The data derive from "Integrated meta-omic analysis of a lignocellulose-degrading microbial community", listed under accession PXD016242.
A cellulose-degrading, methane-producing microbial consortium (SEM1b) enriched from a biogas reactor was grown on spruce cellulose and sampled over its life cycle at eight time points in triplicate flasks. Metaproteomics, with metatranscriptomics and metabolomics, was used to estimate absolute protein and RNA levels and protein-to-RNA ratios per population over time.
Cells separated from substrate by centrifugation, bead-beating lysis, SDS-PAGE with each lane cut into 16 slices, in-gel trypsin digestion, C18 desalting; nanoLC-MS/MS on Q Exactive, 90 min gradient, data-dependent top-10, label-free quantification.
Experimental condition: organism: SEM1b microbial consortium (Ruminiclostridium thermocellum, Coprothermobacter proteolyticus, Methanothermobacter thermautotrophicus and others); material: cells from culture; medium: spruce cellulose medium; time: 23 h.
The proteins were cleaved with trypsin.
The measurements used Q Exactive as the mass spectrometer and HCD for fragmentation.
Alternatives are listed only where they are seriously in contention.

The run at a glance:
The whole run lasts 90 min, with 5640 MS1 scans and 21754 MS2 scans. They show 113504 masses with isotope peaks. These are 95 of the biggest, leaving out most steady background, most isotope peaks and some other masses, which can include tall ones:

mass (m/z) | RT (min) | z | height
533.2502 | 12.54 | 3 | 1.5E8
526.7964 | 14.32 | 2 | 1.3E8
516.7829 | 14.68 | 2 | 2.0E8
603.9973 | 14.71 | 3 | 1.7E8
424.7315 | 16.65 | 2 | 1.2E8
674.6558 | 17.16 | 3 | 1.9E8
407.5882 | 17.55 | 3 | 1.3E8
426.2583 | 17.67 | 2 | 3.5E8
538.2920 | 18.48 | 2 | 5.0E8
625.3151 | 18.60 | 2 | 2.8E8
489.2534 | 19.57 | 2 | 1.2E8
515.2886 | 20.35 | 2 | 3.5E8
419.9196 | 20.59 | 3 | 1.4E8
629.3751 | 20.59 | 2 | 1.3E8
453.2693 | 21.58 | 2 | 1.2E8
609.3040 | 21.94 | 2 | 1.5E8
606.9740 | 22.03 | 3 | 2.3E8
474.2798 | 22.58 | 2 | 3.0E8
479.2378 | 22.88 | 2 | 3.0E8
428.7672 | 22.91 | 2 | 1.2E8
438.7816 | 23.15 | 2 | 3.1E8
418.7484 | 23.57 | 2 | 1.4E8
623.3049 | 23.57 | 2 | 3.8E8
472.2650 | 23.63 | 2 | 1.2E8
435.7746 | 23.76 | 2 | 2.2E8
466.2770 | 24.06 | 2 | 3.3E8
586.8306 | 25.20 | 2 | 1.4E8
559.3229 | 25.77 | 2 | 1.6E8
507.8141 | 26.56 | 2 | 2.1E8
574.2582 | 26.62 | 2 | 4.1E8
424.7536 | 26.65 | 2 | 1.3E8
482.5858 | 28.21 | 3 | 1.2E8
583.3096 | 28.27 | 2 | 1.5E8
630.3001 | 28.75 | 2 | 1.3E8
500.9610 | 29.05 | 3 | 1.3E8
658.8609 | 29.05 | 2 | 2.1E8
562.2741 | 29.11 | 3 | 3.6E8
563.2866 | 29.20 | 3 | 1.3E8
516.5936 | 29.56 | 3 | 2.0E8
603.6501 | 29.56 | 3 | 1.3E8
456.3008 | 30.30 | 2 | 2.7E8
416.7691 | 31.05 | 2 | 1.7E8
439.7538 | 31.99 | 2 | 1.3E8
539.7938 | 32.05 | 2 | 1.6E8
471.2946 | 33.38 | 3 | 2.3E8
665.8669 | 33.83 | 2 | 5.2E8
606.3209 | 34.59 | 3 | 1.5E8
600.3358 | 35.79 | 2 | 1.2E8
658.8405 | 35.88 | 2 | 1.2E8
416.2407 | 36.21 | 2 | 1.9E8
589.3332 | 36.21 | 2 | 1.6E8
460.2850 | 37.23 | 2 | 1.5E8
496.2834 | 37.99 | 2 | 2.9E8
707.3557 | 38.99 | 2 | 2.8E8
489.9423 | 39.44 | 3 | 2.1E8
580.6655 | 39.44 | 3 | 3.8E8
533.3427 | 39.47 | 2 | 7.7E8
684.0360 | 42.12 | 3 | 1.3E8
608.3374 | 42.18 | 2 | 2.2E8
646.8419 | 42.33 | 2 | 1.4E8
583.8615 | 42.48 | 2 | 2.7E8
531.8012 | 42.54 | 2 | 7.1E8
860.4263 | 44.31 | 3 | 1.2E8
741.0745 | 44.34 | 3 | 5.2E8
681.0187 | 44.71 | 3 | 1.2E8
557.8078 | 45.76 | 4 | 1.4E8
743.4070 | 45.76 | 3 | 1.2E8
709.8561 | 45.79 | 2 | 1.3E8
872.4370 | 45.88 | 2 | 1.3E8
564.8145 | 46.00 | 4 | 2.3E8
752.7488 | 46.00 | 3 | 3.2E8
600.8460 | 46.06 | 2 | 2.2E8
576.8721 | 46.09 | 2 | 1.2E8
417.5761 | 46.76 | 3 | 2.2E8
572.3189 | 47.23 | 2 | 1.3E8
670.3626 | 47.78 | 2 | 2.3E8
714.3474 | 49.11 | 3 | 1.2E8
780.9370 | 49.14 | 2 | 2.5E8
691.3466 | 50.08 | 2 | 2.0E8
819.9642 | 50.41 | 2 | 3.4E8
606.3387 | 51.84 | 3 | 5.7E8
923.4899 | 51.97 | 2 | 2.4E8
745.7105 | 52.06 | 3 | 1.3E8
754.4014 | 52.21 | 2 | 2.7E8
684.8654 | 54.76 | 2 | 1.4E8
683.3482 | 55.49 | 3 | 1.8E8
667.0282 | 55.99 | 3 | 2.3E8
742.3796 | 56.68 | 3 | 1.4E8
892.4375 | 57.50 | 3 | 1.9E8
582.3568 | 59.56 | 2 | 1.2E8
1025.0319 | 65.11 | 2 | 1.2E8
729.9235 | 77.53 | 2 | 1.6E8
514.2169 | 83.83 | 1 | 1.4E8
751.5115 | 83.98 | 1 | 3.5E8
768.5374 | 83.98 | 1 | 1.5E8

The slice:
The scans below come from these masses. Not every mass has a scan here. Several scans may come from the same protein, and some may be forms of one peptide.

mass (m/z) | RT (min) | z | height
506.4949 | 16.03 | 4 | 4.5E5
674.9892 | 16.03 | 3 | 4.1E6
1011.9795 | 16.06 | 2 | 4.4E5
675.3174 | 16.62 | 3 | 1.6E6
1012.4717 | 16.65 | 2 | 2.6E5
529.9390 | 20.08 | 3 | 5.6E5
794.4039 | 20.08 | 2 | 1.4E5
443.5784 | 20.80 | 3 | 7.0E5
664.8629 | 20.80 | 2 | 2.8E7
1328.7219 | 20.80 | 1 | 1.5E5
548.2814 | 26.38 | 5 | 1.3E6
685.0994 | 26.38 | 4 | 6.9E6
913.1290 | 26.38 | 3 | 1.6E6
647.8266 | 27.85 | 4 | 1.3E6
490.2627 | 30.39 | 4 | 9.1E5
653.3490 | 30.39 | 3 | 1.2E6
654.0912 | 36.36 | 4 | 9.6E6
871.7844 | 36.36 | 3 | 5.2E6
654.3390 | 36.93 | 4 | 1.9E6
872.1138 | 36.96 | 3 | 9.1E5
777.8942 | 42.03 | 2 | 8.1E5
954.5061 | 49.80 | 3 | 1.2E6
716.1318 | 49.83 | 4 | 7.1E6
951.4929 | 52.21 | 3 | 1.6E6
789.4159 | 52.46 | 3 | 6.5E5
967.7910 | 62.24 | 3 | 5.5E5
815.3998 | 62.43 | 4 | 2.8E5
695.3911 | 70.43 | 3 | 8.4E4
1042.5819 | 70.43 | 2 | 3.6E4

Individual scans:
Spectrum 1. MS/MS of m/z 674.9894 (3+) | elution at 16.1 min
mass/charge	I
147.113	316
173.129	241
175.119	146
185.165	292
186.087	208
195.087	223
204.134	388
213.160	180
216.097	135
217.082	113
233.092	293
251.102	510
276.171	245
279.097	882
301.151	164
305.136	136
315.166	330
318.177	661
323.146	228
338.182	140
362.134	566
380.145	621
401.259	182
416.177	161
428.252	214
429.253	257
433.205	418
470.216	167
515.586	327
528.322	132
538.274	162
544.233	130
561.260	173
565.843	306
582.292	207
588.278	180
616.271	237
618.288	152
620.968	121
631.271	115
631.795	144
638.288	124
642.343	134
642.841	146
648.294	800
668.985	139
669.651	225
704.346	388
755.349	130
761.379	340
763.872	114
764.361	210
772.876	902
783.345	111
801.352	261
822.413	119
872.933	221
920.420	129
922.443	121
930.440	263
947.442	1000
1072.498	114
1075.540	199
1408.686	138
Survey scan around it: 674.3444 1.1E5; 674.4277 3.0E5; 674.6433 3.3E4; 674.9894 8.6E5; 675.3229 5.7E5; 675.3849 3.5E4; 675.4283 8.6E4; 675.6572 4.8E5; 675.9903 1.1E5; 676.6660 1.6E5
ID: YDTVHGQFKGEISQDNGK (confidence 0.99)
Assigned peaks:
* 147.113 = y1
* 186.087 = internal GQ
* 195.087 = internal HG
* 204.134 = y2
* 216.097 = internal SQ
* 217.082 = internal DT
* 251.102 = a2
* 276.171 = internal FK
* 279.097 = b2
* 301.151 = y3-NH3
* 315.166 = internal KGE
* 318.177 = y3
* 323.146 = internal HGQ
* 338.182 = internal TVH
* 362.134 = b3-H2O
* 380.145 = b3
* 416.177 = y4-NH3
* 428.252 = internal KGEI
* 433.205 = y4
* 470.216 = internal HGQF
* 538.274 = y10^2
* 544.233 = y5-NH3
* 561.260 = y5
* 582.292 = y16^3
* 588.278 = a5
* 616.271 = b5
* 631.271 = y6-NH3
* 631.795 = b11^2
* 648.294 = y6
* 668.985 = parent-H2O^3
* 704.346 = y13^2
* 761.379 = y7
* 763.872 = y14-H2O^2
* 764.361 = y14-NH3^2
* 772.876 = y14^2
* 783.345 = b7-H2O
* 801.352 = b7
* 822.413 = y15^2
* 872.933 = y16^2
* 930.440 = y17^2
* 947.442 = y9
* 1075.540 = y10

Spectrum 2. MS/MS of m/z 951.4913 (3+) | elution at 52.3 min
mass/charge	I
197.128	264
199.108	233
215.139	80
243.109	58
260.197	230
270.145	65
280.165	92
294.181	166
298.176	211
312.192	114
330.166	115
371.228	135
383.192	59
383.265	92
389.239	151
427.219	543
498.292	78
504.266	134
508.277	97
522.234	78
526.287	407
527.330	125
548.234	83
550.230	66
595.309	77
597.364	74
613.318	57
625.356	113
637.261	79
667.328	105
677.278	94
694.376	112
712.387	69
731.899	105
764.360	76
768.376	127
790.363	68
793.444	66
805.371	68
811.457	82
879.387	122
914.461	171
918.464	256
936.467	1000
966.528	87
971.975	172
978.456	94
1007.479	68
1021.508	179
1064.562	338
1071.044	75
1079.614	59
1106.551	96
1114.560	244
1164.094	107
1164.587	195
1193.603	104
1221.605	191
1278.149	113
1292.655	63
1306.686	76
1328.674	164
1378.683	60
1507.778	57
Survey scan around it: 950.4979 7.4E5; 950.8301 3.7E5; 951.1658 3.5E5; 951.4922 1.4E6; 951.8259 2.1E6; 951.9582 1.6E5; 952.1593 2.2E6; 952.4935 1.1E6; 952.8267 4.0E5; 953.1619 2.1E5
ID: VPTLDVSVVDLTC[Trioxidation]RLEKPATYDEIK (confidence 0.85)
Assigned peaks:
* 197.128 = b2
* 199.108 = internal PT
* 215.139 = internal TL
* 260.197 = y2
* 270.145 = internal PAT
* 280.165 = b3-H2O
* 294.181 = internal PTL-H2O
* 298.176 = b3
* 312.192 = internal PTL
* 330.166 = internal TLD
* 371.228 = y3-H2O
* 389.239 = y3
* 427.219 = internal PTLD
* 498.292 = a5
* 504.266 = y4
* 508.277 = b5-H2O
* 522.234 = internal LTC[Trioxidation]R
* 526.287 = b5
* 527.330 = internal RLEK
* 548.234 = internal PATYD
* 550.230 = internal C[Trioxidation]RLE
* 597.364 = a6
* 613.318 = internal PTLDVS
* 625.356 = b6
* 667.328 = y5
* 677.278 = internal PATYDE
* 694.376 = b7-H2O
* 712.387 = b7
* 731.899 = y12^2
* 768.376 = y6
* 793.444 = b8-H2O
* 811.457 = b8
* 914.461 = y15^2
* 918.464 = y8-H2O
* 936.467 = y8
* 971.975 = y16^2
* 1021.508 = y17^2
* 1064.562 = y9
* 1071.044 = y18^2
* 1114.560 = y19^2
* 1164.094 = y20^2
* 1164.587 = y20^2 isotope
* 1193.603 = y10
* 1221.605 = y21^2
* 1278.149 = y22^2
* 1306.686 = y11
* 1328.674 = y23^2

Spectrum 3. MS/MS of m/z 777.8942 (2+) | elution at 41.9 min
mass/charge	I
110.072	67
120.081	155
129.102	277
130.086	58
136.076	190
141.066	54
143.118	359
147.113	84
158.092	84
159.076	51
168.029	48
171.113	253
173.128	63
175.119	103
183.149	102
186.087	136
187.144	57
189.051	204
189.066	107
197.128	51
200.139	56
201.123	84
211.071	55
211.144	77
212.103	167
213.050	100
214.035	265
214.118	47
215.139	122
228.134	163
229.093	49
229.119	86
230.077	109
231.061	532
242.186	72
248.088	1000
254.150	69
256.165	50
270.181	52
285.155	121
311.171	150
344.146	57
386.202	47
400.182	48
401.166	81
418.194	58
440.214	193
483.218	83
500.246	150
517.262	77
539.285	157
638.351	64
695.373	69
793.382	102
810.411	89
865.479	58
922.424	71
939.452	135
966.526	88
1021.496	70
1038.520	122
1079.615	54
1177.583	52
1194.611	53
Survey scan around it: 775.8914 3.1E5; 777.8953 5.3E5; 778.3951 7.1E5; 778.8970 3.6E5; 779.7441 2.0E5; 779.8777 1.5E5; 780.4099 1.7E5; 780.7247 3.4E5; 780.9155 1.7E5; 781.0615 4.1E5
ID: ASLNNPNVEVVGIND (confidence 0.99)
Assigned peaks:
* 141.066 = b2-H2O
* 159.076 = b2
* 230.077 = y2-H2O
* 231.061 = y2-NH3
* 248.088 = y2
* 254.150 = b3-H2O
* 256.165 = internal VVG
* 270.181 = internal VGI
* 285.155 = internal GIN
* 311.171 = internal PNV
* 344.146 = y3-NH3
* 386.202 = b4
* 400.182 = y4-H2O
* 401.166 = y4-NH3
* 418.194 = y4
* 440.214 = internal PNVE
* 483.218 = b5-NH3
* 500.246 = b5
* 517.262 = y5
* 539.285 = internal PNVEV
* 638.351 = internal PNVEVV
* 793.382 = b8-NH3
* 810.411 = b8
* 922.424 = b9-NH3
* 939.452 = b9
* 1021.496 = b10-NH3
* 1038.520 = b10
* 1177.583 = b12-NH3
* 1194.611 = b12

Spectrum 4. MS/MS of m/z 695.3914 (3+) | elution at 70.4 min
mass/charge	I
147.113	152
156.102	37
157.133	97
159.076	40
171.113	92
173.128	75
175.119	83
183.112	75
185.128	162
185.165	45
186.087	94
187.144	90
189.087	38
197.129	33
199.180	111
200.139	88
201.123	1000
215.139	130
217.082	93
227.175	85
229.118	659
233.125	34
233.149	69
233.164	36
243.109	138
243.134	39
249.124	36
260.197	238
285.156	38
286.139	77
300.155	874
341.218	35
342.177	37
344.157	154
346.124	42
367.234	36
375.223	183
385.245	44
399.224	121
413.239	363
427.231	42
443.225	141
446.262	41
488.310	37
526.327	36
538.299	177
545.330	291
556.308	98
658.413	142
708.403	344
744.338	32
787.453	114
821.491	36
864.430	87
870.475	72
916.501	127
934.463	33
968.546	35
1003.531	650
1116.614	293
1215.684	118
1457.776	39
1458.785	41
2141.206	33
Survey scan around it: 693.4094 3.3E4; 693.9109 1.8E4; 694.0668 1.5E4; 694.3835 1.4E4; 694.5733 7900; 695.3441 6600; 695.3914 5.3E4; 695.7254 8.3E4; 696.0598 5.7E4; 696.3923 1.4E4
ID: DIAILTGGQVISEELGLDLK (confidence 0.99)
Assigned peaks:
* 147.113 = y1
* 157.133 = internal IA-CO
* 159.076 = internal TG
* 171.113 = internal LG
* 185.128 = internal IA
* 186.087 = internal GQ
* 187.144 = internal LT-CO
* 189.087 = internal SE-CO
* 197.129 = internal LT-H2O
* 199.180 = internal IL-CO
* 201.123 = a2
* 215.139 = internal LT
* 217.082 = internal SE
* 227.175 = internal IL
* 229.118 = b2
* 243.109 = internal GGQ
* 243.134 = internal EL
* 260.197 = y2
* 285.156 = internal GQV
* 286.139 = internal GLD
* 300.155 = b3
* 341.218 = internal QVI
* 342.177 = internal GGQV
* 344.157 = internal TGGQ
* 346.124 = internal SEE
* 375.223 = y3
* 385.245 = a4
* 399.224 = internal LGLD
* 413.239 = b4
* 488.310 = y4
* 526.327 = b5
* 545.330 = y5
* 658.413 = y6
* 787.453 = y7
* 916.501 = y8
* 968.546 = b10
* 1003.531 = y9
* 1116.614 = y10
* 1215.684 = y11
* 1457.776 = y14
* 1458.785 = y14 isotope

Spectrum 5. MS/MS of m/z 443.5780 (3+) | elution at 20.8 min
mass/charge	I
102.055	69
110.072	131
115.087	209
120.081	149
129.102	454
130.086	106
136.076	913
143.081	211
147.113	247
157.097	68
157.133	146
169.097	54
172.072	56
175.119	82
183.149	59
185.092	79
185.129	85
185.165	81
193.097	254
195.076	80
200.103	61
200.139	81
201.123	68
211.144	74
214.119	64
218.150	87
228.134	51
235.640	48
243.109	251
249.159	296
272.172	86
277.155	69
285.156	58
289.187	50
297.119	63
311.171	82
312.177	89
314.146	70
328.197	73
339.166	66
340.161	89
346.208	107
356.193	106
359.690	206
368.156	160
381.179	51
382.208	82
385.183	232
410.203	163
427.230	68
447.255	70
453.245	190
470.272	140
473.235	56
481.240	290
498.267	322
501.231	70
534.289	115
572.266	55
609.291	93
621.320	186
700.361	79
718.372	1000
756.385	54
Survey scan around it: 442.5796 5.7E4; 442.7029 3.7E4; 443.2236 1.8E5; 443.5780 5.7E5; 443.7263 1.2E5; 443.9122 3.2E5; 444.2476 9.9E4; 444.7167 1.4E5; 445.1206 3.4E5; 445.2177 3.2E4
ID: AAAGNIIPSSTGAAK (confidence 0.99)
Assigned peaks:
* 115.087 = a2
* 129.102 = y1-H2O
* 130.086 = y1-NH3
* 143.081 = b2
* 147.113 = y1
* 157.097 = internal PS-CO
* 172.072 = internal GN
* 183.149 = internal IP-CO
* 185.092 = internal PS
* 200.103 = internal AAG
* 200.139 = y2-H2O
* 201.123 = y2-NH3
* 211.144 = internal IP
* 214.119 = b3
* 218.150 = y2
* 228.134 = internal NI
* 243.109 = internal AGN
* 285.156 = internal GNI
* 289.187 = y3
* 314.146 = internal AAGN
* 328.197 = y4-H2O
* 346.208 = y4
* 356.193 = internal AGNI
* 359.690 = y8^2
* 368.156 = b5-NH3
* 385.183 = b5
* 447.255 = y5
* 470.272 = a6
* 481.240 = b6-NH3
* 498.267 = b6
* 501.231 = internal PSSTGA
* 534.289 = y6
* 621.320 = y7
* 700.361 = y8-H2O
* 718.372 = y8

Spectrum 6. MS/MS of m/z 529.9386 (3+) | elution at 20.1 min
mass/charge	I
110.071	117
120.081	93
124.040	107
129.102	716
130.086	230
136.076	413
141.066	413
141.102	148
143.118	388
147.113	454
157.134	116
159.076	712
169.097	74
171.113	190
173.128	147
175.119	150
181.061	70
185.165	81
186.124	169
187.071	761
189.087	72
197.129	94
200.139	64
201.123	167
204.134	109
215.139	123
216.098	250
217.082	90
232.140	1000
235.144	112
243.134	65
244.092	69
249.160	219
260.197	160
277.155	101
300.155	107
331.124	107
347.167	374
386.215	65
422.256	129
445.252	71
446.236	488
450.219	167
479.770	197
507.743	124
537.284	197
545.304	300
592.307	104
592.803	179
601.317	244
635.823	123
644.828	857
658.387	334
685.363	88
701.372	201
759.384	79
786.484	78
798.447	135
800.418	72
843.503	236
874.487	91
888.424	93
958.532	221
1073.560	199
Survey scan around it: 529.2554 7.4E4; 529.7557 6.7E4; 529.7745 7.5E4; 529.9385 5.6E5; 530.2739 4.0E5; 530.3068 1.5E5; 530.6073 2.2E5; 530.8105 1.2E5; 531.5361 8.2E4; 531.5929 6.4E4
ID: GEISQDN[Deamidated]GKLVVN[Deamidated]GR (confidence 0.99)
Assigned peaks:
* 159.076 = a2
* 173.128 = internal IS-CO
* 175.119 = y1
* 186.124 = internal GK
* 187.071 = b2
* 201.123 = internal IS
* 215.139 = internal EI-CO
* 216.098 = internal SQ
* 232.140 = y2
* 243.134 = internal EI
* 244.092 = internal QD
* 300.155 = b3
* 331.124 = internal SQD
* 347.167 = y3
* 422.256 = y8^2
* 446.236 = y4
* 479.770 = y9^2
* 537.284 = y10^2
* 545.304 = y5
* 592.307 = y11-H2O^2
* 592.803 = y11-NH3^2
* 601.317 = y11^2
* 635.823 = y12-H2O^2
* 644.828 = y12^2
* 658.387 = y6
* 701.372 = y13^2
* 786.484 = y7
* 843.503 = y8
* 958.532 = y9
* 1073.560 = y10

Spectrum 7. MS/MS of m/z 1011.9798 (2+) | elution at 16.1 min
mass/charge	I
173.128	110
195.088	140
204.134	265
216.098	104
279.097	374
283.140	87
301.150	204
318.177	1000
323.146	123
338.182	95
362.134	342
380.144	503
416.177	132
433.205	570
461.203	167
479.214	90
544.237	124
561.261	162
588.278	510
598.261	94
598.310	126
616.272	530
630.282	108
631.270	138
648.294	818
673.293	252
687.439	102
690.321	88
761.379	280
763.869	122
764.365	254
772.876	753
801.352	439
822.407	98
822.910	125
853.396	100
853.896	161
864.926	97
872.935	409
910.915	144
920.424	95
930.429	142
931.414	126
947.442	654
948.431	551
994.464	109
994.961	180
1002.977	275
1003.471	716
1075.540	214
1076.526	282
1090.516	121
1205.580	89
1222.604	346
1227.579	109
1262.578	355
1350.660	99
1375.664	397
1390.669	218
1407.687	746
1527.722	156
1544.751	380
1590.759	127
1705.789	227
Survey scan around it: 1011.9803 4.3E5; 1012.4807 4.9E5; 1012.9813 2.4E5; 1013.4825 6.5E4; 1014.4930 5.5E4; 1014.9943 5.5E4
The same neutral mass as scan 1, at another charge and at about the same time. Shared peaks include scan 1's y5, y6, y7, y9, y10, y14^2, y15^2 and y16^2.
ID: YDTVHGQFKGEISQDNGK (confidence 0.99)
Assigned peaks:
* 195.088 = internal HG
* 204.134 = y2
* 216.098 = internal SQ
* 279.097 = b2
* 301.150 = y3-NH3
* 318.177 = y3
* 323.146 = internal HGQ
* 338.182 = internal TVH
* 362.134 = b3-H2O
* 380.144 = b3
* 416.177 = y4-NH3
* 433.205 = y4
* 461.203 = b4-H2O
* 479.214 = b4
* 544.237 = y5-NH3
* 561.261 = y5
* 588.278 = a5
* 598.261 = b5-H2O
* 616.272 = b5
* 630.282 = y6-H2O
* 631.270 = y6-NH3
* 648.294 = y6
* 673.293 = b6
* 761.379 = y7
* 763.869 = y14-H2O^2
* 764.365 = y14-NH3^2
* 772.876 = y14^2
* 801.352 = b7
* 822.407 = y15^2
* 822.910 = y15^2 isotope
* 853.396 = b15^2
* 853.896 = b15^2 isotope
* 872.935 = y16^2
* 947.442 = y9
* 1002.977 = parent-H2O^2
* 1003.471 = parent-NH3^2
* 1075.540 = y10
* 1205.580 = y11-NH3
* 1222.604 = y11
* 1262.578 = b11
* 1350.660 = y12
* 1375.664 = b12
* 1390.669 = y13-NH3
* 1407.687 = y13
* 1527.722 = y14-NH3
* 1544.751 = y14
* 1590.759 = b14
* 1705.789 = b15

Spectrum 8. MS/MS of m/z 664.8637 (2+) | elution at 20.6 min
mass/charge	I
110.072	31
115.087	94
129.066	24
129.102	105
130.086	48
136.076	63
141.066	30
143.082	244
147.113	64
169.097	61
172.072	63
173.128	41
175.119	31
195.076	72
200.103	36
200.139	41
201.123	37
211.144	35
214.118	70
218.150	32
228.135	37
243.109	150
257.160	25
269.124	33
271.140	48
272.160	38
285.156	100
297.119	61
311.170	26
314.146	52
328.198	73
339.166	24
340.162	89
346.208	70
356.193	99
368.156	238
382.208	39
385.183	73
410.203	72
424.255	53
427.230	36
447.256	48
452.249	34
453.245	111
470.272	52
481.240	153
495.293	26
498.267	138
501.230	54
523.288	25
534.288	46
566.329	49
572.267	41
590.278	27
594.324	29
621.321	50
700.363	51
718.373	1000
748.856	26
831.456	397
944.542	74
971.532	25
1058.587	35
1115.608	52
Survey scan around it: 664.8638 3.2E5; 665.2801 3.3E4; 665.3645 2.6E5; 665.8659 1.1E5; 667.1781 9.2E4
Same neutral mass as scan 5, at another charge and at about the same time. Recurring here: scan 5's b6, y1, y2, y4, y5, y6, y7 and y8.
ID: AAAGNIIPSSTGAAK (confidence 0.99)
Assigned peaks:
* 115.087 = a2
* 129.066 = internal AG
* 129.102 = y1-H2O
* 130.086 = y1-NH3
* 143.082 = b2
* 147.113 = y1
* 172.072 = internal GN
* 200.103 = internal AAG
* 200.139 = y2-H2O
* 201.123 = y2-NH3
* 211.144 = internal IP
* 214.118 = b3
* 218.150 = y2
* 228.135 = internal NI
* 243.109 = internal AGN
* 271.140 = b4
* 272.160 = y3-NH3
* 285.156 = internal GNI
* 314.146 = internal AAGN
* 328.198 = y4-H2O
* 346.208 = y4
* 356.193 = internal AGNI
* 368.156 = b5-NH3
* 385.183 = b5
* 447.256 = y5
* 470.272 = a6
* 481.240 = b6-NH3
* 498.267 = b6
* 501.230 = internal PSSTGA
* 534.288 = y6
* 594.324 = b7-NH3
* 621.321 = y7
* 700.363 = y8-H2O
* 718.373 = y8
* 831.456 = y9
* 944.542 = y10
* 1058.587 = y11
* 1115.608 = y12

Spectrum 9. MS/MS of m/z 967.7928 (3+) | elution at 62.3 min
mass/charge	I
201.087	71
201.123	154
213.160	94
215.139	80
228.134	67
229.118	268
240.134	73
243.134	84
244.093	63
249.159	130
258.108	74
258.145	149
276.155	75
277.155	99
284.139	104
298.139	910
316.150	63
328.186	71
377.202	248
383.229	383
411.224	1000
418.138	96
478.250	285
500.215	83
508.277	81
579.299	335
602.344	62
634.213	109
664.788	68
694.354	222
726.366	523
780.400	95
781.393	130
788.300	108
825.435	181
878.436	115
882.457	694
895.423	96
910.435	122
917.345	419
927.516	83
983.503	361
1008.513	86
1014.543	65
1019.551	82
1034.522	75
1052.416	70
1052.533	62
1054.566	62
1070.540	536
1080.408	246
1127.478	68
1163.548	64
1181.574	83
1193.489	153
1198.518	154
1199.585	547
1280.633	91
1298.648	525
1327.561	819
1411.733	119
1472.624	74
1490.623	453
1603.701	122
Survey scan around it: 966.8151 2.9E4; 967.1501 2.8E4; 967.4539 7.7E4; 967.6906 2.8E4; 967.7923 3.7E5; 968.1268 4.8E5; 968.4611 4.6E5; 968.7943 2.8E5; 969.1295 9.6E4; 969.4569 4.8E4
ID: PAEIPWSEC[Carbamidomethyl]GAEYIVESTGVFTTTEK (confidence 0.99)
Assigned peaks:
* 201.087 = internal AE
* 201.123 = internal VE-CO
* 213.160 = internal IV
* 215.139 = internal EI-CO
* 229.118 = internal VE
* 243.134 = internal EI
* 249.159 = internal YI-CO
* 258.108 = internal GAE
* 258.145 = y2-H2O
* 276.155 = y2
* 277.155 = internal YI
* 284.139 = internal PW
* 298.139 = b3
* 316.150 = internal VES
* 377.202 = y3
* 383.229 = a4
* 411.224 = b4
* 418.138 = internal EC[Carbamidomethyl]GA
* 478.250 = y4
* 500.215 = internal PWSE
* 508.277 = b5
* 579.299 = y5
* 694.354 = b6
* 726.366 = y6
* 781.393 = b7
* 825.435 = y7
* 882.457 = y8
* 910.435 = b8
* 983.503 = y9
* 1052.533 = y10-H2O
* 1070.540 = y10
* 1127.478 = b10
* 1181.574 = y11-H2O
* 1198.518 = b11
* 1199.585 = y11
* 1280.633 = y12-H2O
* 1298.648 = y12
* 1327.561 = b12
* 1411.733 = y13
* 1472.624 = b13-H2O
* 1490.623 = b13
* 1603.701 = b14

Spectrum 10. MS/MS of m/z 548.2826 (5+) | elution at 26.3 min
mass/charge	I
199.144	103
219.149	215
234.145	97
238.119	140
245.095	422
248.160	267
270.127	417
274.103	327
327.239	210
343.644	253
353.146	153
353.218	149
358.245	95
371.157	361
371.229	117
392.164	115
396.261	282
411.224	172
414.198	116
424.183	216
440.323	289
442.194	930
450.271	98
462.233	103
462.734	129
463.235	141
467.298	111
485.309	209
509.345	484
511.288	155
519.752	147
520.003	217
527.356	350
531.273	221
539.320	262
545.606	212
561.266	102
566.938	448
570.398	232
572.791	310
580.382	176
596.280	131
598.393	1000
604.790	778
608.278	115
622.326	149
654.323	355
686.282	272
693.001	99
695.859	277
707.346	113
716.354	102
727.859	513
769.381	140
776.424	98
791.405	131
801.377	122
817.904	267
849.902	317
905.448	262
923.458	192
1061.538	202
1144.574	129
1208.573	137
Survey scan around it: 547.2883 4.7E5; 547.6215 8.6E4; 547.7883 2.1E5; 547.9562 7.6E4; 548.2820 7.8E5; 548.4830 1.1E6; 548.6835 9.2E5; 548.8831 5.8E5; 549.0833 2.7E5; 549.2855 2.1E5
ID: KVVISAPSADAPM[Oxidation]FVM[Oxidation]GVNHDKYTK (confidence 0.99)
Assigned peaks:
* 199.144 = internal VV
* 245.095 = internal PM[Oxidation]
* 248.160 = y2
* 274.103 = internal SAD
* 327.239 = b3
* 371.157 = internal PSAD
* 371.229 = internal VISA
* 392.164 = internal PM[Oxidation]F
* 411.224 = y3
* 440.323 = b4
* 442.194 = internal PSADA
* 509.345 = b5-H2O
* 511.288 = b11-H2O^2
* 527.356 = b5
* 531.273 = y9^2
* 539.320 = y4
* 566.938 = y14^3
* 570.398 = a6
* 572.791 = y10-CH4SO^2
* 580.382 = b6-H2O
* 596.280 = y10-NH3^2
* 598.393 = b6
* 604.790 = y10^2
* 622.326 = y11-CH4SO^2
* 654.323 = y11^2
* 695.859 = y12-CH4SO^2
* 727.859 = y12^2
* 769.381 = y13-CH4SO^2
* 791.405 = y6
* 801.377 = y13^2
* 817.904 = y14-CH4SO^2
* 849.902 = y14^2
* 905.448 = y7
* 1061.538 = y9
* 1144.574 = y10-CH4SO
* 1208.573 = y10

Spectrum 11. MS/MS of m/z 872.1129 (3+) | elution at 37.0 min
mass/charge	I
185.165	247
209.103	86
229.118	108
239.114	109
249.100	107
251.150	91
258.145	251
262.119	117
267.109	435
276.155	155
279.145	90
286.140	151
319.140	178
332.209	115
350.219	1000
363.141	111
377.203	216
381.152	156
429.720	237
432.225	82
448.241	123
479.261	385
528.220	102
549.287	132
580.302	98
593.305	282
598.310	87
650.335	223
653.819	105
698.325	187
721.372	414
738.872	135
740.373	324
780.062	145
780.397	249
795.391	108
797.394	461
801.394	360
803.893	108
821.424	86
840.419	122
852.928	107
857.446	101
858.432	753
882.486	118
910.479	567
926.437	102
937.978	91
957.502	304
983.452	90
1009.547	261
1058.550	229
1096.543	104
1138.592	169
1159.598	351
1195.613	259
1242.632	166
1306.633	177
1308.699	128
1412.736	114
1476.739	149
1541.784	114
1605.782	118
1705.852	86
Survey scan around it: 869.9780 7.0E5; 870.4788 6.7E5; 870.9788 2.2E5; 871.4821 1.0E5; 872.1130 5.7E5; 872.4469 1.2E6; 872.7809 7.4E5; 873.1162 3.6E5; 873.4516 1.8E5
ID: VIHENFGIVEGLM[Oxidation]TTVHATTATQ[Deamidated]K (confidence 0.99)
Assigned peaks:
* 185.165 = a2
* 209.103 = internal HA
* 229.118 = internal VE
* 239.114 = internal HE-CO
* 249.100 = internal HE-H2O
* 251.150 = internal IH
* 258.145 = y2-H2O
* 262.119 = internal NF
* 267.109 = internal HE
* 276.155 = y2
* 286.140 = internal VEG
* 319.140 = internal NFG
* 332.209 = b3-H2O
* 350.219 = b3
* 363.141 = internal HEN-H2O
* 377.203 = y3
* 381.152 = internal HEN
* 429.720 = y8^2
* 432.225 = internal NFGI
* 448.241 = y4
* 479.261 = b4
* 528.220 = internal HENF
* 549.287 = y5
* 580.302 = y11^2
* 593.305 = b5
* 598.310 = b11^2
* 650.335 = y6
* 653.819 = y12^2
* 721.372 = y7
* 738.872 = y14^2
* 740.373 = b6
* 797.394 = b7
* 801.394 = y22^3
* 840.419 = y8-H2O
* 852.928 = y16^2
* 858.432 = y8
* 882.486 = a8
* 910.479 = b8
* 937.978 = y18^2
* 957.502 = y9
* 1009.547 = b9
* 1058.550 = y10
* 1138.592 = b10
* 1159.598 = y11
* 1195.613 = b11
* 1242.632 = y12-CH4SO
* 1306.633 = y12
* 1308.699 = b12
* 1412.736 = y14-CH4SO
* 1476.739 = y14
* 1541.784 = y15-CH4SO
* 1605.782 = y15

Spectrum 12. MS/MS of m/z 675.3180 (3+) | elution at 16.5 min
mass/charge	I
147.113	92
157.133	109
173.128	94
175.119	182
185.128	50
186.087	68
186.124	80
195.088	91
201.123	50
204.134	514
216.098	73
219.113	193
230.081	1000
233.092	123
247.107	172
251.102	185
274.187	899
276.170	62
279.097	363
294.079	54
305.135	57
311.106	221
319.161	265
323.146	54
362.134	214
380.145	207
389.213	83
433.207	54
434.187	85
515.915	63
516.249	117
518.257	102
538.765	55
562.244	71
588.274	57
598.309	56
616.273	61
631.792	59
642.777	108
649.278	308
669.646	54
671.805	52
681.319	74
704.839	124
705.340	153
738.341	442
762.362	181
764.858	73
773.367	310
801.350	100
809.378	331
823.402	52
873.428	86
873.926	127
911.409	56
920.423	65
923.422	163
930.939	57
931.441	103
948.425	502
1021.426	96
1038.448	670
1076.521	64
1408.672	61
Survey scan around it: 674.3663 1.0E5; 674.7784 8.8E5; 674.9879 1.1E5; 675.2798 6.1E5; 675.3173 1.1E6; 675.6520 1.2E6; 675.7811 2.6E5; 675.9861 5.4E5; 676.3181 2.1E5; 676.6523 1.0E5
Relative to scan 1, this peptide measures about 0.99 Da heavier. The peaks in common include scan 1's b2, b3, b5, b7, b11^2, y1 and y2. Moved by the same mass: scan 1's y3 to 319.161, y4 to 434.187, y5 to 562.244, y6 to 649.278, y7 to 762.362.
ID: YDTVHGQFKGEISQDN[Deamidated]GK (confidence 0.99)
Assigned peaks:
* 147.113 = y1
* 186.124 = y2-H2O
* 204.134 = y2
* 251.102 = a2
* 279.097 = b2
* 319.161 = y3
* 323.146 = internal HGQ
* 362.134 = b3-H2O
* 380.145 = b3
* 434.187 = y4
* 538.765 = b9^2
* 562.244 = y5
* 588.274 = a5
* 616.273 = b5
* 631.792 = b11^2
* 649.278 = y6
* 669.646 = parent-NH3^3
* 704.839 = y13^2
* 705.340 = y13^2 isotope
* 762.362 = y7
* 764.858 = y14-NH3^2
* 773.367 = y14^2
* 801.350 = b7
* 873.428 = y16^2
* 873.926 = y16^2 isotope
* 920.423 = a8
* 930.939 = y17^2
* 931.441 = y17^2 isotope
* 948.425 = b8
* 1076.521 = b9
* 1408.672 = y13

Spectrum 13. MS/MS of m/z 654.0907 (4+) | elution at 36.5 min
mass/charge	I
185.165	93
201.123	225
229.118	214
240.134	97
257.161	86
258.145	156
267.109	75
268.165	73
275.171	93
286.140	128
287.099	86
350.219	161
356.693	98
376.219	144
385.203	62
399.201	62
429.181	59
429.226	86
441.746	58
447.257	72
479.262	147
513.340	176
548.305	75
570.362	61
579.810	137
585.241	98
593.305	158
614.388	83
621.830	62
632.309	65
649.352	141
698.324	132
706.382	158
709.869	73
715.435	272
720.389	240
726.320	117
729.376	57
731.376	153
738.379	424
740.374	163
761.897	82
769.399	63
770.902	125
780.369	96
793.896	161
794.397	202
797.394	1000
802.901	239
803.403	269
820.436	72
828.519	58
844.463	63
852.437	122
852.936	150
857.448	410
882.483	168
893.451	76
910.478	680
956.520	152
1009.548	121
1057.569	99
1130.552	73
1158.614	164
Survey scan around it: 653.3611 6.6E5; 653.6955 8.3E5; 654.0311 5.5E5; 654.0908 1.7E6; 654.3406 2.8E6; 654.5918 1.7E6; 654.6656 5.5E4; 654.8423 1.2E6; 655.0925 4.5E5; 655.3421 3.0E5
Compared with scan 11, this peptide measures about 0.98 Da lighter. The peaks in common include scan 11's b3, b4, b5, b6, b7, b8 and b9. Moved by the same mass: that scan's y2 to 275.171, y3 to 376.219, y4 to 447.257, y5 to 548.305, y6 to 649.352.
ID: VIHENFGIVEGLM[Oxidation]TTVHATTATQK (confidence 0.99)
Assigned peaks:
* 185.165 = a2
* 201.123 = internal TV
* 229.118 = internal VE
* 240.134 = b4^2
* 257.161 = y2-H2O
* 258.145 = y2-NH3
* 267.109 = internal HE
* 275.171 = y2
* 286.140 = internal VEG
* 350.219 = b3
* 376.219 = y3
* 399.201 = b7^2
* 429.226 = y8^2
* 447.257 = y4
* 479.262 = b4
* 548.305 = y5
* 579.810 = y11^2
* 593.305 = b5
* 649.352 = y6
* 706.382 = y14-CH4SO^2
* 709.869 = y13^2
* 720.389 = y7
* 729.376 = y14-H2O^2
* 738.379 = y14^2
* 740.374 = b6
* 769.399 = a7
* 770.902 = y15-CH4SO^2
* 780.369 = b7-NH3
* 793.896 = y15-H2O^2
* 794.397 = y15-H2O^2 isotope
* 797.394 = b7
* 802.901 = y15^2
* 803.403 = y15^2 isotope
* 820.436 = y16-CH4SO^2
* 852.437 = y16^2
* 852.936 = y16^2 isotope
* 857.448 = y8
* 882.483 = a8
* 893.451 = b8-NH3
* 910.478 = b8
* 956.520 = y9
* 1009.548 = b9
* 1057.569 = y10
* 1158.614 = y11

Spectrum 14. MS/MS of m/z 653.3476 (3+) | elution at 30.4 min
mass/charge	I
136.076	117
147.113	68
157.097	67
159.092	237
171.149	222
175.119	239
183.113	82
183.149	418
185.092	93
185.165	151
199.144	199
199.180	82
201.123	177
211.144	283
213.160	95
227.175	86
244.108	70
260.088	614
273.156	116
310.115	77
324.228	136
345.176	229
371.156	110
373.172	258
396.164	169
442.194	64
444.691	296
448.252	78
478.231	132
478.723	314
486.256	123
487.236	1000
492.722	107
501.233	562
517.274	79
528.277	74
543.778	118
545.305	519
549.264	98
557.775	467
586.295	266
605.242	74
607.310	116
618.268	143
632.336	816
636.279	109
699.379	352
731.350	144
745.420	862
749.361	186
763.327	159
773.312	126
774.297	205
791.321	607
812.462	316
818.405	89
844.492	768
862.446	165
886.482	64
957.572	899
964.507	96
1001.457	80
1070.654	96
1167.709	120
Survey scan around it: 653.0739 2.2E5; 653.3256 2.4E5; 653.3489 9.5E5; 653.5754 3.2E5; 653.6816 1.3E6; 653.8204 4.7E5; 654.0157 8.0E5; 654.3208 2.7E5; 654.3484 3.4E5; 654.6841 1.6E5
ID: WGTHGDHPIIVISPSSVR (confidence 0.99)
Assigned peaks:
* 157.097 = internal SP-CO
* 159.092 = immonium W
* 175.119 = y1
* 183.113 = internal IS-H2O
* 183.149 = internal PI-CO
* 185.092 = internal SP
* 185.165 = internal IV-CO
* 199.180 = internal II-CO
* 201.123 = internal IS
* 211.144 = internal PI
* 213.160 = internal IV
* 227.175 = internal II
* 244.108 = b2
* 273.156 = y5^2
* 310.115 = internal HGD
* 324.228 = internal PII
* 396.164 = b7^2
* 444.691 = b8^2
* 448.252 = y4
* 501.233 = b9^2
* 528.277 = y5-NH3
* 545.305 = y5
* 557.775 = b10^2
* 607.310 = b11^2
* 632.336 = y6
* 745.420 = y7
* 763.327 = a7
* 773.312 = b7-H2O
* 791.321 = b7
* 844.492 = y8
* 886.482 = y17^2
* 957.572 = y9
* 1001.457 = b9
* 1070.654 = y10
* 1167.709 = y11

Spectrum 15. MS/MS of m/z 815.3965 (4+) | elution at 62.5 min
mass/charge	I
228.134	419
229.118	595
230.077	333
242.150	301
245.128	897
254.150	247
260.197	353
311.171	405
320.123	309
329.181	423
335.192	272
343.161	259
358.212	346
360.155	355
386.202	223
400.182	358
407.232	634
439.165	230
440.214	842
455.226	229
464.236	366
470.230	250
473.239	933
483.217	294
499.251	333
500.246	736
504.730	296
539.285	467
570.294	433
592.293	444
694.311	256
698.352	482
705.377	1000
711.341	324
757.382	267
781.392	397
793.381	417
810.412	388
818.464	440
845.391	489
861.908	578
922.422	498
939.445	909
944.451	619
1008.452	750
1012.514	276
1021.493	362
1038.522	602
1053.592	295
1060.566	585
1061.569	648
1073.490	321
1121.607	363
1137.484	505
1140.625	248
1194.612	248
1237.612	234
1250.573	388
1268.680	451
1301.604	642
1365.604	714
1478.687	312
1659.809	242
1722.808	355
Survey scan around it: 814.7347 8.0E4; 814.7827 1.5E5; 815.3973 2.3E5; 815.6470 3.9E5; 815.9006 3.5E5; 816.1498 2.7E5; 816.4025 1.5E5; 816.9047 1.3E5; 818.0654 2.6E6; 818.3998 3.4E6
Compared with scan 3, this peptide measures about 1703.78 Da heavier. The peaks in common include that scan's b4, b5, b8, b9, b10 and b12.
ID: ASLNNPNVEVVGINDPFIDLEYM[Oxidation]QYM[Oxidation]LK (confidence 0.99)
Assigned peaks:
* 228.134 = internal LN
* 229.118 = internal VE
* 230.077 = internal ND
* 245.128 = internal PF
* 254.150 = b3-H2O
* 260.197 = y2
* 311.171 = internal PNV
* 343.161 = internal NVE
* 358.212 = internal PFI
* 360.155 = internal DPF
* 386.202 = b4
* 400.182 = internal GIND
* 407.232 = y3
* 439.165 = internal YM[Oxidation]Q
* 440.214 = internal PNVE
* 473.239 = internal DPFI
* 483.217 = b5-NH3
* 500.246 = b5
* 504.730 = y7^2
* 539.285 = internal PNVEV
* 570.294 = y4
* 694.311 = b7-NH3
* 698.352 = y5
* 711.341 = b7
* 781.392 = y6-CH4SO
* 793.381 = b8-NH3
* 810.412 = b8
* 845.391 = y6
* 861.908 = y13^2
* 922.422 = b9-NH3
* 939.445 = b9
* 944.451 = y7-CH4SO
* 1008.452 = y7
* 1021.493 = b10-NH3
* 1038.522 = b10
* 1073.490 = y8-CH4SO
* 1137.484 = y8
* 1194.612 = b12
* 1250.573 = y9
* 1301.604 = y10-CH4SO
* 1365.604 = y10
* 1478.687 = y11
* 1722.808 = y13

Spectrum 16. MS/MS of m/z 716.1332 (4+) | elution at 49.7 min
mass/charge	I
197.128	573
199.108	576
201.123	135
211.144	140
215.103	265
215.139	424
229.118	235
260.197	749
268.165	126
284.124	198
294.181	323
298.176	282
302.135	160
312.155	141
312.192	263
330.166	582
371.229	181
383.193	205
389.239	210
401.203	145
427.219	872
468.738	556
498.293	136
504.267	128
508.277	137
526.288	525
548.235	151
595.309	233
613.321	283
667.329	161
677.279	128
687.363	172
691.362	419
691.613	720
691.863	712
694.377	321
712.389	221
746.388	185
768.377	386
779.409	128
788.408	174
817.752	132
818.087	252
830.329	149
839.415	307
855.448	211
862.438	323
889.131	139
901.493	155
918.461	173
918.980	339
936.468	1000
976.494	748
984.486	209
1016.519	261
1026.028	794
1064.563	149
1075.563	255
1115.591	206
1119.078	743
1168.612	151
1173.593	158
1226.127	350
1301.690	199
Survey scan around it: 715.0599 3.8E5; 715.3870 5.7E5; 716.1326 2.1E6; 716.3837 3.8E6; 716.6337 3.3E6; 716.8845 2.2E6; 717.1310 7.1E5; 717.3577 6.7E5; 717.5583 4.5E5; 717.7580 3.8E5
Relative to scan 2, the neutral mass is about 9.05 Da heavier. Recurring here: that scan's b7, y2, y3, y4, y5, y6, y8 and y9. Moved by the same mass, divided by the ion's charge: that scan's y15^2 to 918.980, y16^2 to 976.494, y17^2 to 1026.028, y18^2 to 1075.563, y19^2 to 1119.078.
ID: VPTLDVSVVDLTC[Carbamidomethyl]RLEKPATYDEIK (confidence 0.99)
Assigned peaks:
* 197.128 = b2
* 199.108 = internal PT
* 201.123 = internal LD-CO
* 215.103 = internal DV
* 215.139 = internal TL
* 229.118 = internal LD
* 260.197 = y2
* 284.124 = internal DVS-H2O
* 294.181 = internal PTL-H2O
* 298.176 = b3
* 302.135 = internal DVS
* 312.155 = internal TLD-H2O
* 312.192 = internal PTL
* 330.166 = internal TLD
* 371.229 = y3-H2O
* 389.239 = y3
* 401.203 = internal DVSV
* 427.219 = internal PTLD
* 468.738 = y8^2
* 498.293 = a5
* 504.267 = y4
* 508.277 = b5-H2O
* 526.288 = b5
* 548.235 = internal PATYD
* 613.321 = internal PTLDVS
* 667.329 = y5
* 677.279 = internal PATYDE
* 691.362 = y24^4
* 691.613 = y24^4 isotope
* 691.863 = y24^4 2nd isotope
* 694.377 = b7-H2O
* 712.389 = b7
* 746.388 = y19^3
* 768.377 = y6
* 779.409 = y20^3
* 817.752 = y21^3
* 818.087 = y21^3 isotope
* 839.415 = y7
* 855.448 = y22^3
* 862.438 = y14^2
* 889.131 = y23^3
* 918.461 = y8-H2O
* 918.980 = y15^2
* 936.468 = y8
* 976.494 = y16^2
* 1026.028 = y17^2
* 1064.563 = y9
* 1075.563 = y18^2
* 1119.078 = y19^2
* 1168.612 = y20^2
* 1226.127 = y21^2

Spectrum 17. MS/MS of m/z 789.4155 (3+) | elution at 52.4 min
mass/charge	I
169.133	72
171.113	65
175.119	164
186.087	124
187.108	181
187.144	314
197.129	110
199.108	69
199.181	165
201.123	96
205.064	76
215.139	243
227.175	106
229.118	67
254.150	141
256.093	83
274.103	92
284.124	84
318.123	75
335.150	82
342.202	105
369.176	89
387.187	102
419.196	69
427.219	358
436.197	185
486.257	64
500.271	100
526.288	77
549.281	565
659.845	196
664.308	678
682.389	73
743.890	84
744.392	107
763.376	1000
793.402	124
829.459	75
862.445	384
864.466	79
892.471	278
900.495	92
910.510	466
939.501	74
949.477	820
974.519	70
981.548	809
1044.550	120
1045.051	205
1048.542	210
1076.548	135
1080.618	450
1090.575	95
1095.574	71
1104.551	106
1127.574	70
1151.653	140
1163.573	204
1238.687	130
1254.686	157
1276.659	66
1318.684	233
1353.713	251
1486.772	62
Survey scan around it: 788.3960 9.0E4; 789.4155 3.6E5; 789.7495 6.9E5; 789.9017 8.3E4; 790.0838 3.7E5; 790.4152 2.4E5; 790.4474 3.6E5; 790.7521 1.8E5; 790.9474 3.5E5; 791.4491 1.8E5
ID: LTGM[Oxidation]AFRVPTLDVSVVDLTC[Carbamidomethyl]R (confidence 0.99)
Assigned peaks:
* 171.113 = internal PT-CO
* 175.119 = y1
* 187.108 = internal VS
* 187.144 = a2
* 197.129 = b2-H2O
* 199.108 = internal PT
* 201.123 = internal LD-CO
* 205.064 = internal GM[Oxidation]
* 215.139 = b2
* 229.118 = internal LD
* 254.150 = b3-H2O
* 318.123 = y2-NH3
* 335.150 = y2
* 419.196 = b4
* 427.219 = internal PTLD
* 436.197 = y3
* 486.257 = b9-H2O^2
* 526.288 = internal PTLDV
* 549.281 = y4
* 659.845 = b12^2
* 664.308 = y5
* 743.890 = b14-H2O^2
* 744.392 = b14-H2O^2 isotope
* 763.376 = y6
* 793.402 = b7
* 862.445 = y7
* 892.471 = b8
* 949.477 = y8
* 974.519 = y17^2
* 1044.550 = y19-CH4SO^2
* 1045.051 = y19-CH4SO^2 isotope
* 1048.542 = y9
* 1076.548 = y19^2
* 1090.575 = b10
* 1163.573 = y10
* 1254.686 = b12-CH4SO
* 1276.659 = y11
* 1318.684 = b12
* 1486.772 = b14-H2O

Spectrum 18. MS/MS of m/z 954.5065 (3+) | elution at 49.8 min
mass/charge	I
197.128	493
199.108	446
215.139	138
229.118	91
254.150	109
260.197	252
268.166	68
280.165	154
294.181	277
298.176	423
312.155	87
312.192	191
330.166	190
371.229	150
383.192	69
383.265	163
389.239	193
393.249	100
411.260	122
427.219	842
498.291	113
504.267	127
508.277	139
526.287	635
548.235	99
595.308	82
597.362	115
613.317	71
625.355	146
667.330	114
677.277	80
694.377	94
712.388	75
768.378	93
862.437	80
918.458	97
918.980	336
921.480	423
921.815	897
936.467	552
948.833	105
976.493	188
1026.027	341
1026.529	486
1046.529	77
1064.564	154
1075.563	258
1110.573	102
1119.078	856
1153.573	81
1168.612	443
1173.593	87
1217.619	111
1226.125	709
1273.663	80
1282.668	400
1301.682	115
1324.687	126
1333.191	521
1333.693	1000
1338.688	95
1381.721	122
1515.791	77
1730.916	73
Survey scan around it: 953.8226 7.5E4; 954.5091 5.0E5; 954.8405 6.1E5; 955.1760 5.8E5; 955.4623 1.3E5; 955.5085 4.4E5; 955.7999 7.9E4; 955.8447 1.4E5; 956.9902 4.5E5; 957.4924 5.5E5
The same neutral mass as scan 16, at another charge and at about the same time. The peaks in common include scan 16's y14^2, y15^2, y16^2, y17^2, y18^2, y19^2, y20^2 and y21^2.
ID: VPTLDVSVVDLTC[Carbamidomethyl]RLEKPATYDEIK (confidence 0.99)
Assigned peaks:
* 197.128 = b2
* 199.108 = internal PT
* 215.139 = internal TL
* 229.118 = internal LD
* 260.197 = y2
* 280.165 = b3-H2O
* 294.181 = internal PTL-H2O
* 298.176 = b3
* 312.155 = internal TLD-H2O
* 312.192 = internal PTL
* 330.166 = internal TLD
* 371.229 = y3-H2O
* 383.265 = a4
* 389.239 = y3
* 393.249 = b4-H2O
* 411.260 = b4
* 427.219 = internal PTLD
* 498.291 = a5
* 504.267 = y4
* 508.277 = b5-H2O
* 526.287 = b5
* 548.235 = internal PATYD
* 597.362 = a6
* 613.317 = internal PTLDVS
* 625.355 = b6
* 667.330 = y5
* 677.277 = internal PATYDE
* 694.377 = b7-H2O
* 712.388 = b7
* 768.378 = y6
* 862.437 = y14^2
* 918.458 = y8-H2O
* 918.980 = y15^2
* 921.480 = y24^3
* 921.815 = y24^3 isotope
* 936.467 = y8
* 948.833 = parent-NH3^3
* 976.493 = y16^2
* 1026.027 = y17^2
* 1026.529 = y17^2 isotope
* 1064.564 = y9
* 1075.563 = y18^2
* 1110.573 = y19-NH3^2
* 1119.078 = y19^2
* 1168.612 = y20^2
* 1217.619 = y21-NH3^2
* 1226.125 = y21^2
* 1273.663 = y22-H2O^2
* 1282.668 = y22^2
* 1324.687 = y23-NH3^2
* 1333.191 = y23^2
* 1333.693 = y23^2 isotope
* 1381.721 = y24^2

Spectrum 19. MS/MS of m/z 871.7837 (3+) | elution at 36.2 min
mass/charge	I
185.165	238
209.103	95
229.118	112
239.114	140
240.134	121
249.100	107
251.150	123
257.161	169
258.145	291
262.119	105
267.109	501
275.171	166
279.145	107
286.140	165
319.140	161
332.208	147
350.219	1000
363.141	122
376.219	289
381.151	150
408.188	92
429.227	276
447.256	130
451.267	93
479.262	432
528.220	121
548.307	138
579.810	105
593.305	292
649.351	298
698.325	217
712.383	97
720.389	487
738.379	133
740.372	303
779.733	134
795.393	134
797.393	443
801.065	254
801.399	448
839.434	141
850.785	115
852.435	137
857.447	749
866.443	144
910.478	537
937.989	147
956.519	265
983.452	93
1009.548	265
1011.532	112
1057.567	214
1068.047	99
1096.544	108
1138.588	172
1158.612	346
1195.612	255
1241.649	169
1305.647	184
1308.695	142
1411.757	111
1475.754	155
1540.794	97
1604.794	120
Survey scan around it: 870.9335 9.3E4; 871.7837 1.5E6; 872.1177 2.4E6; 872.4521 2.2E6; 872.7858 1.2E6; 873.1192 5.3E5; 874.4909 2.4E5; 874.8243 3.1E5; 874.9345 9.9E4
The same neutral mass as scan 13, at another charge and at about the same time. Recurring here: scan 13's y8, y8^2, y9, y10, y11, y11^2, y14^2 and y16^2.
ID: VIHENFGIVEGLM[Oxidation]TTVHATTATQK (confidence 0.99)
Assigned peaks:
* 185.165 = a2
* 209.103 = internal HA
* 229.118 = internal VE
* 239.114 = internal HE-CO
* 240.134 = b4^2
* 249.100 = internal HE-H2O
* 251.150 = internal IH
* 257.161 = y2-H2O
* 258.145 = y2-NH3
* 262.119 = internal NF
* 267.109 = internal HE
* 275.171 = y2
* 286.140 = internal VEG
* 319.140 = internal NFG
* 332.208 = b3-H2O
* 350.219 = b3
* 363.141 = internal HEN-H2O
* 376.219 = y3
* 381.151 = internal HEN
* 429.227 = y8^2
* 447.256 = y4
* 451.267 = a4
* 479.262 = b4
* 528.220 = internal HENF
* 548.307 = y5
* 579.810 = y11^2
* 593.305 = b5
* 649.351 = y6
* 712.383 = a6
* 720.389 = y7
* 738.379 = y14^2
* 740.372 = b6
* 797.393 = b7
* 801.065 = y22^3
* 801.399 = y22^3 isotope
* 839.434 = y8-H2O
* 852.435 = y16^2
* 857.447 = y8
* 910.478 = b8
* 956.519 = y9
* 1009.548 = b9
* 1057.567 = y10
* 1068.047 = y20^2
* 1138.588 = b10
* 1158.612 = y11
* 1195.612 = b11
* 1241.649 = y12-CH4SO
* 1305.647 = y12
* 1308.695 = b12
* 1411.757 = y14-CH4SO
* 1475.754 = y14
* 1540.794 = y15-CH4SO
* 1604.794 = y15

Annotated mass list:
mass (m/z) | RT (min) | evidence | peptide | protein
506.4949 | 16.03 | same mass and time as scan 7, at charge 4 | YDTVHGQFKGEISQDNGK | Glyceraldehyde-3-phosphate dehydrogenase (A3DBP9)
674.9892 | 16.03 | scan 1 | YDTVHGQFKGEISQDNGK | Glyceraldehyde-3-phosphate dehydrogenase (A3DBP9)
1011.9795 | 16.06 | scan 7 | YDTVHGQFKGEISQDNGK | Glyceraldehyde-3-phosphate dehydrogenase (A3DBP9)
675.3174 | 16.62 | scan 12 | YDTVHGQFKGEISQDN[Deamidated]GK | Glyceraldehyde-3-phosphate dehydrogenase (A3DBP9)
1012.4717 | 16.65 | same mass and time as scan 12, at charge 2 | YDTVHGQFKGEISQDN[Deamidated]GK | Glyceraldehyde-3-phosphate dehydrogenase (A3DBP9)
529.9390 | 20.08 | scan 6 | GEISQDN[Deamidated]GKLVVN[Deamidated]GR | Glyceraldehyde-3-phosphate dehydrogenase (A3DBP9)
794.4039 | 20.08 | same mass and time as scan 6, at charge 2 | GEISQDN[Deamidated]GKLVVN[Deamidated]GR | Glyceraldehyde-3-phosphate dehydrogenase (A3DBP9)
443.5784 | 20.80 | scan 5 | AAAGNIIPSSTGAAK | Glyceraldehyde-3-phosphate dehydrogenase (A3DBP9)
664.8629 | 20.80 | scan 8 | AAAGNIIPSSTGAAK | Glyceraldehyde-3-phosphate dehydrogenase (A3DBP9)
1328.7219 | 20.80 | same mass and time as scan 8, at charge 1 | AAAGNIIPSSTGAAK | Glyceraldehyde-3-phosphate dehydrogenase (A3DBP9)
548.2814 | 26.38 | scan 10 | KVVISAPSADAPM[Oxidation]FVM[Oxidation]GVNHDKYTK | Glyceraldehyde-3-phosphate dehydrogenase (A3DBP9)
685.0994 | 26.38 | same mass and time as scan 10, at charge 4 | KVVISAPSADAPM[Oxidation]FVM[Oxidation]GVNHDKYTK | Glyceraldehyde-3-phosphate dehydrogenase (A3DBP9)
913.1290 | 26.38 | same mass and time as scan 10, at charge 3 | KVVISAPSADAPM[Oxidation]FVM[Oxidation]GVNHDKYTK | Glyceraldehyde-3-phosphate dehydrogenase (A3DBP9)
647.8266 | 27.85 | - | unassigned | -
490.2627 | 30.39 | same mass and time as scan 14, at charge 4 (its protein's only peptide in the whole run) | WGTHGDHPIIVISPSSVR | korA (rests on one peptide)
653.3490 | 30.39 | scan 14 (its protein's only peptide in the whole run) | WGTHGDHPIIVISPSSVR | korA (rests on one peptide)
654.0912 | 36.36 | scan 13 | VIHENFGIVEGLM[Oxidation]TTVHATTATQK | Glyceraldehyde-3-phosphate dehydrogenase (A3DBP9)
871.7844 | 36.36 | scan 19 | VIHENFGIVEGLM[Oxidation]TTVHATTATQK | Glyceraldehyde-3-phosphate dehydrogenase (A3DBP9)
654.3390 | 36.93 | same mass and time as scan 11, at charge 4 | VIHENFGIVEGLM[Oxidation]TTVHATTATQ[Deamidated]K | Glyceraldehyde-3-phosphate dehydrogenase (A3DBP9)
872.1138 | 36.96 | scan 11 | VIHENFGIVEGLM[Oxidation]TTVHATTATQ[Deamidated]K | Glyceraldehyde-3-phosphate dehydrogenase (A3DBP9)
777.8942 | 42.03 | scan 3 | ASLNNPNVEVVGIND | Glyceraldehyde-3-phosphate dehydrogenase (A3DBP9)
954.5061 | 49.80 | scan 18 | VPTLDVSVVDLTC[Carbamidomethyl]RLEKPATYDEIK | Glyceraldehyde-3-phosphate dehydrogenase (A3DBP9)
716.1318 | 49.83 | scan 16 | VPTLDVSVVDLTC[Carbamidomethyl]RLEKPATYDEIK | Glyceraldehyde-3-phosphate dehydrogenase (A3DBP9)
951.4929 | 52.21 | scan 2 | VPTLDVSVVDLTC[Trioxidation]RLEKPATYDEIK | Glyceraldehyde-3-phosphate dehydrogenase (A3DBP9)
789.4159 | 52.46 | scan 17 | LTGM[Oxidation]AFRVPTLDVSVVDLTC[Carbamidomethyl]R | Glyceraldehyde-3-phosphate dehydrogenase (A3DBP9)
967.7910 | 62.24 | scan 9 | PAEIPWSEC[Carbamidomethyl]GAEYIVESTGVFTTTEK | Glyceraldehyde-3-phosphate dehydrogenase (A3DBP9)
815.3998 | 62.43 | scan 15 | ASLNNPNVEVVGINDPFIDLEYM[Oxidation]QYM[Oxidation]LK | Glyceraldehyde-3-phosphate dehydrogenase (A3DBP9)
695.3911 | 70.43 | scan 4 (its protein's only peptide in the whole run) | DIAILTGGQVISEELGLDLK | groEL (rests on one peptide)
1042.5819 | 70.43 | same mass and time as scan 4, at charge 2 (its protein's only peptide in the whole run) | DIAILTGGQVISEELGLDLK | groEL (rests on one peptide)

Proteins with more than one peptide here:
- Scans 1, 2, 3, 5, 6, 7, 8, 9, 10, 11, 12, 13, 15, 16, 17, 18 and 19: 10 peptides of Glyceraldehyde-3-phosphate dehydrogenase (Cthe_0137, A3DBP9, Acetivibrio thermocellus). These scans cover residues 20-71, 81-106, 117-141, 162-185, 200-214 and 227-258 of its 336 residues.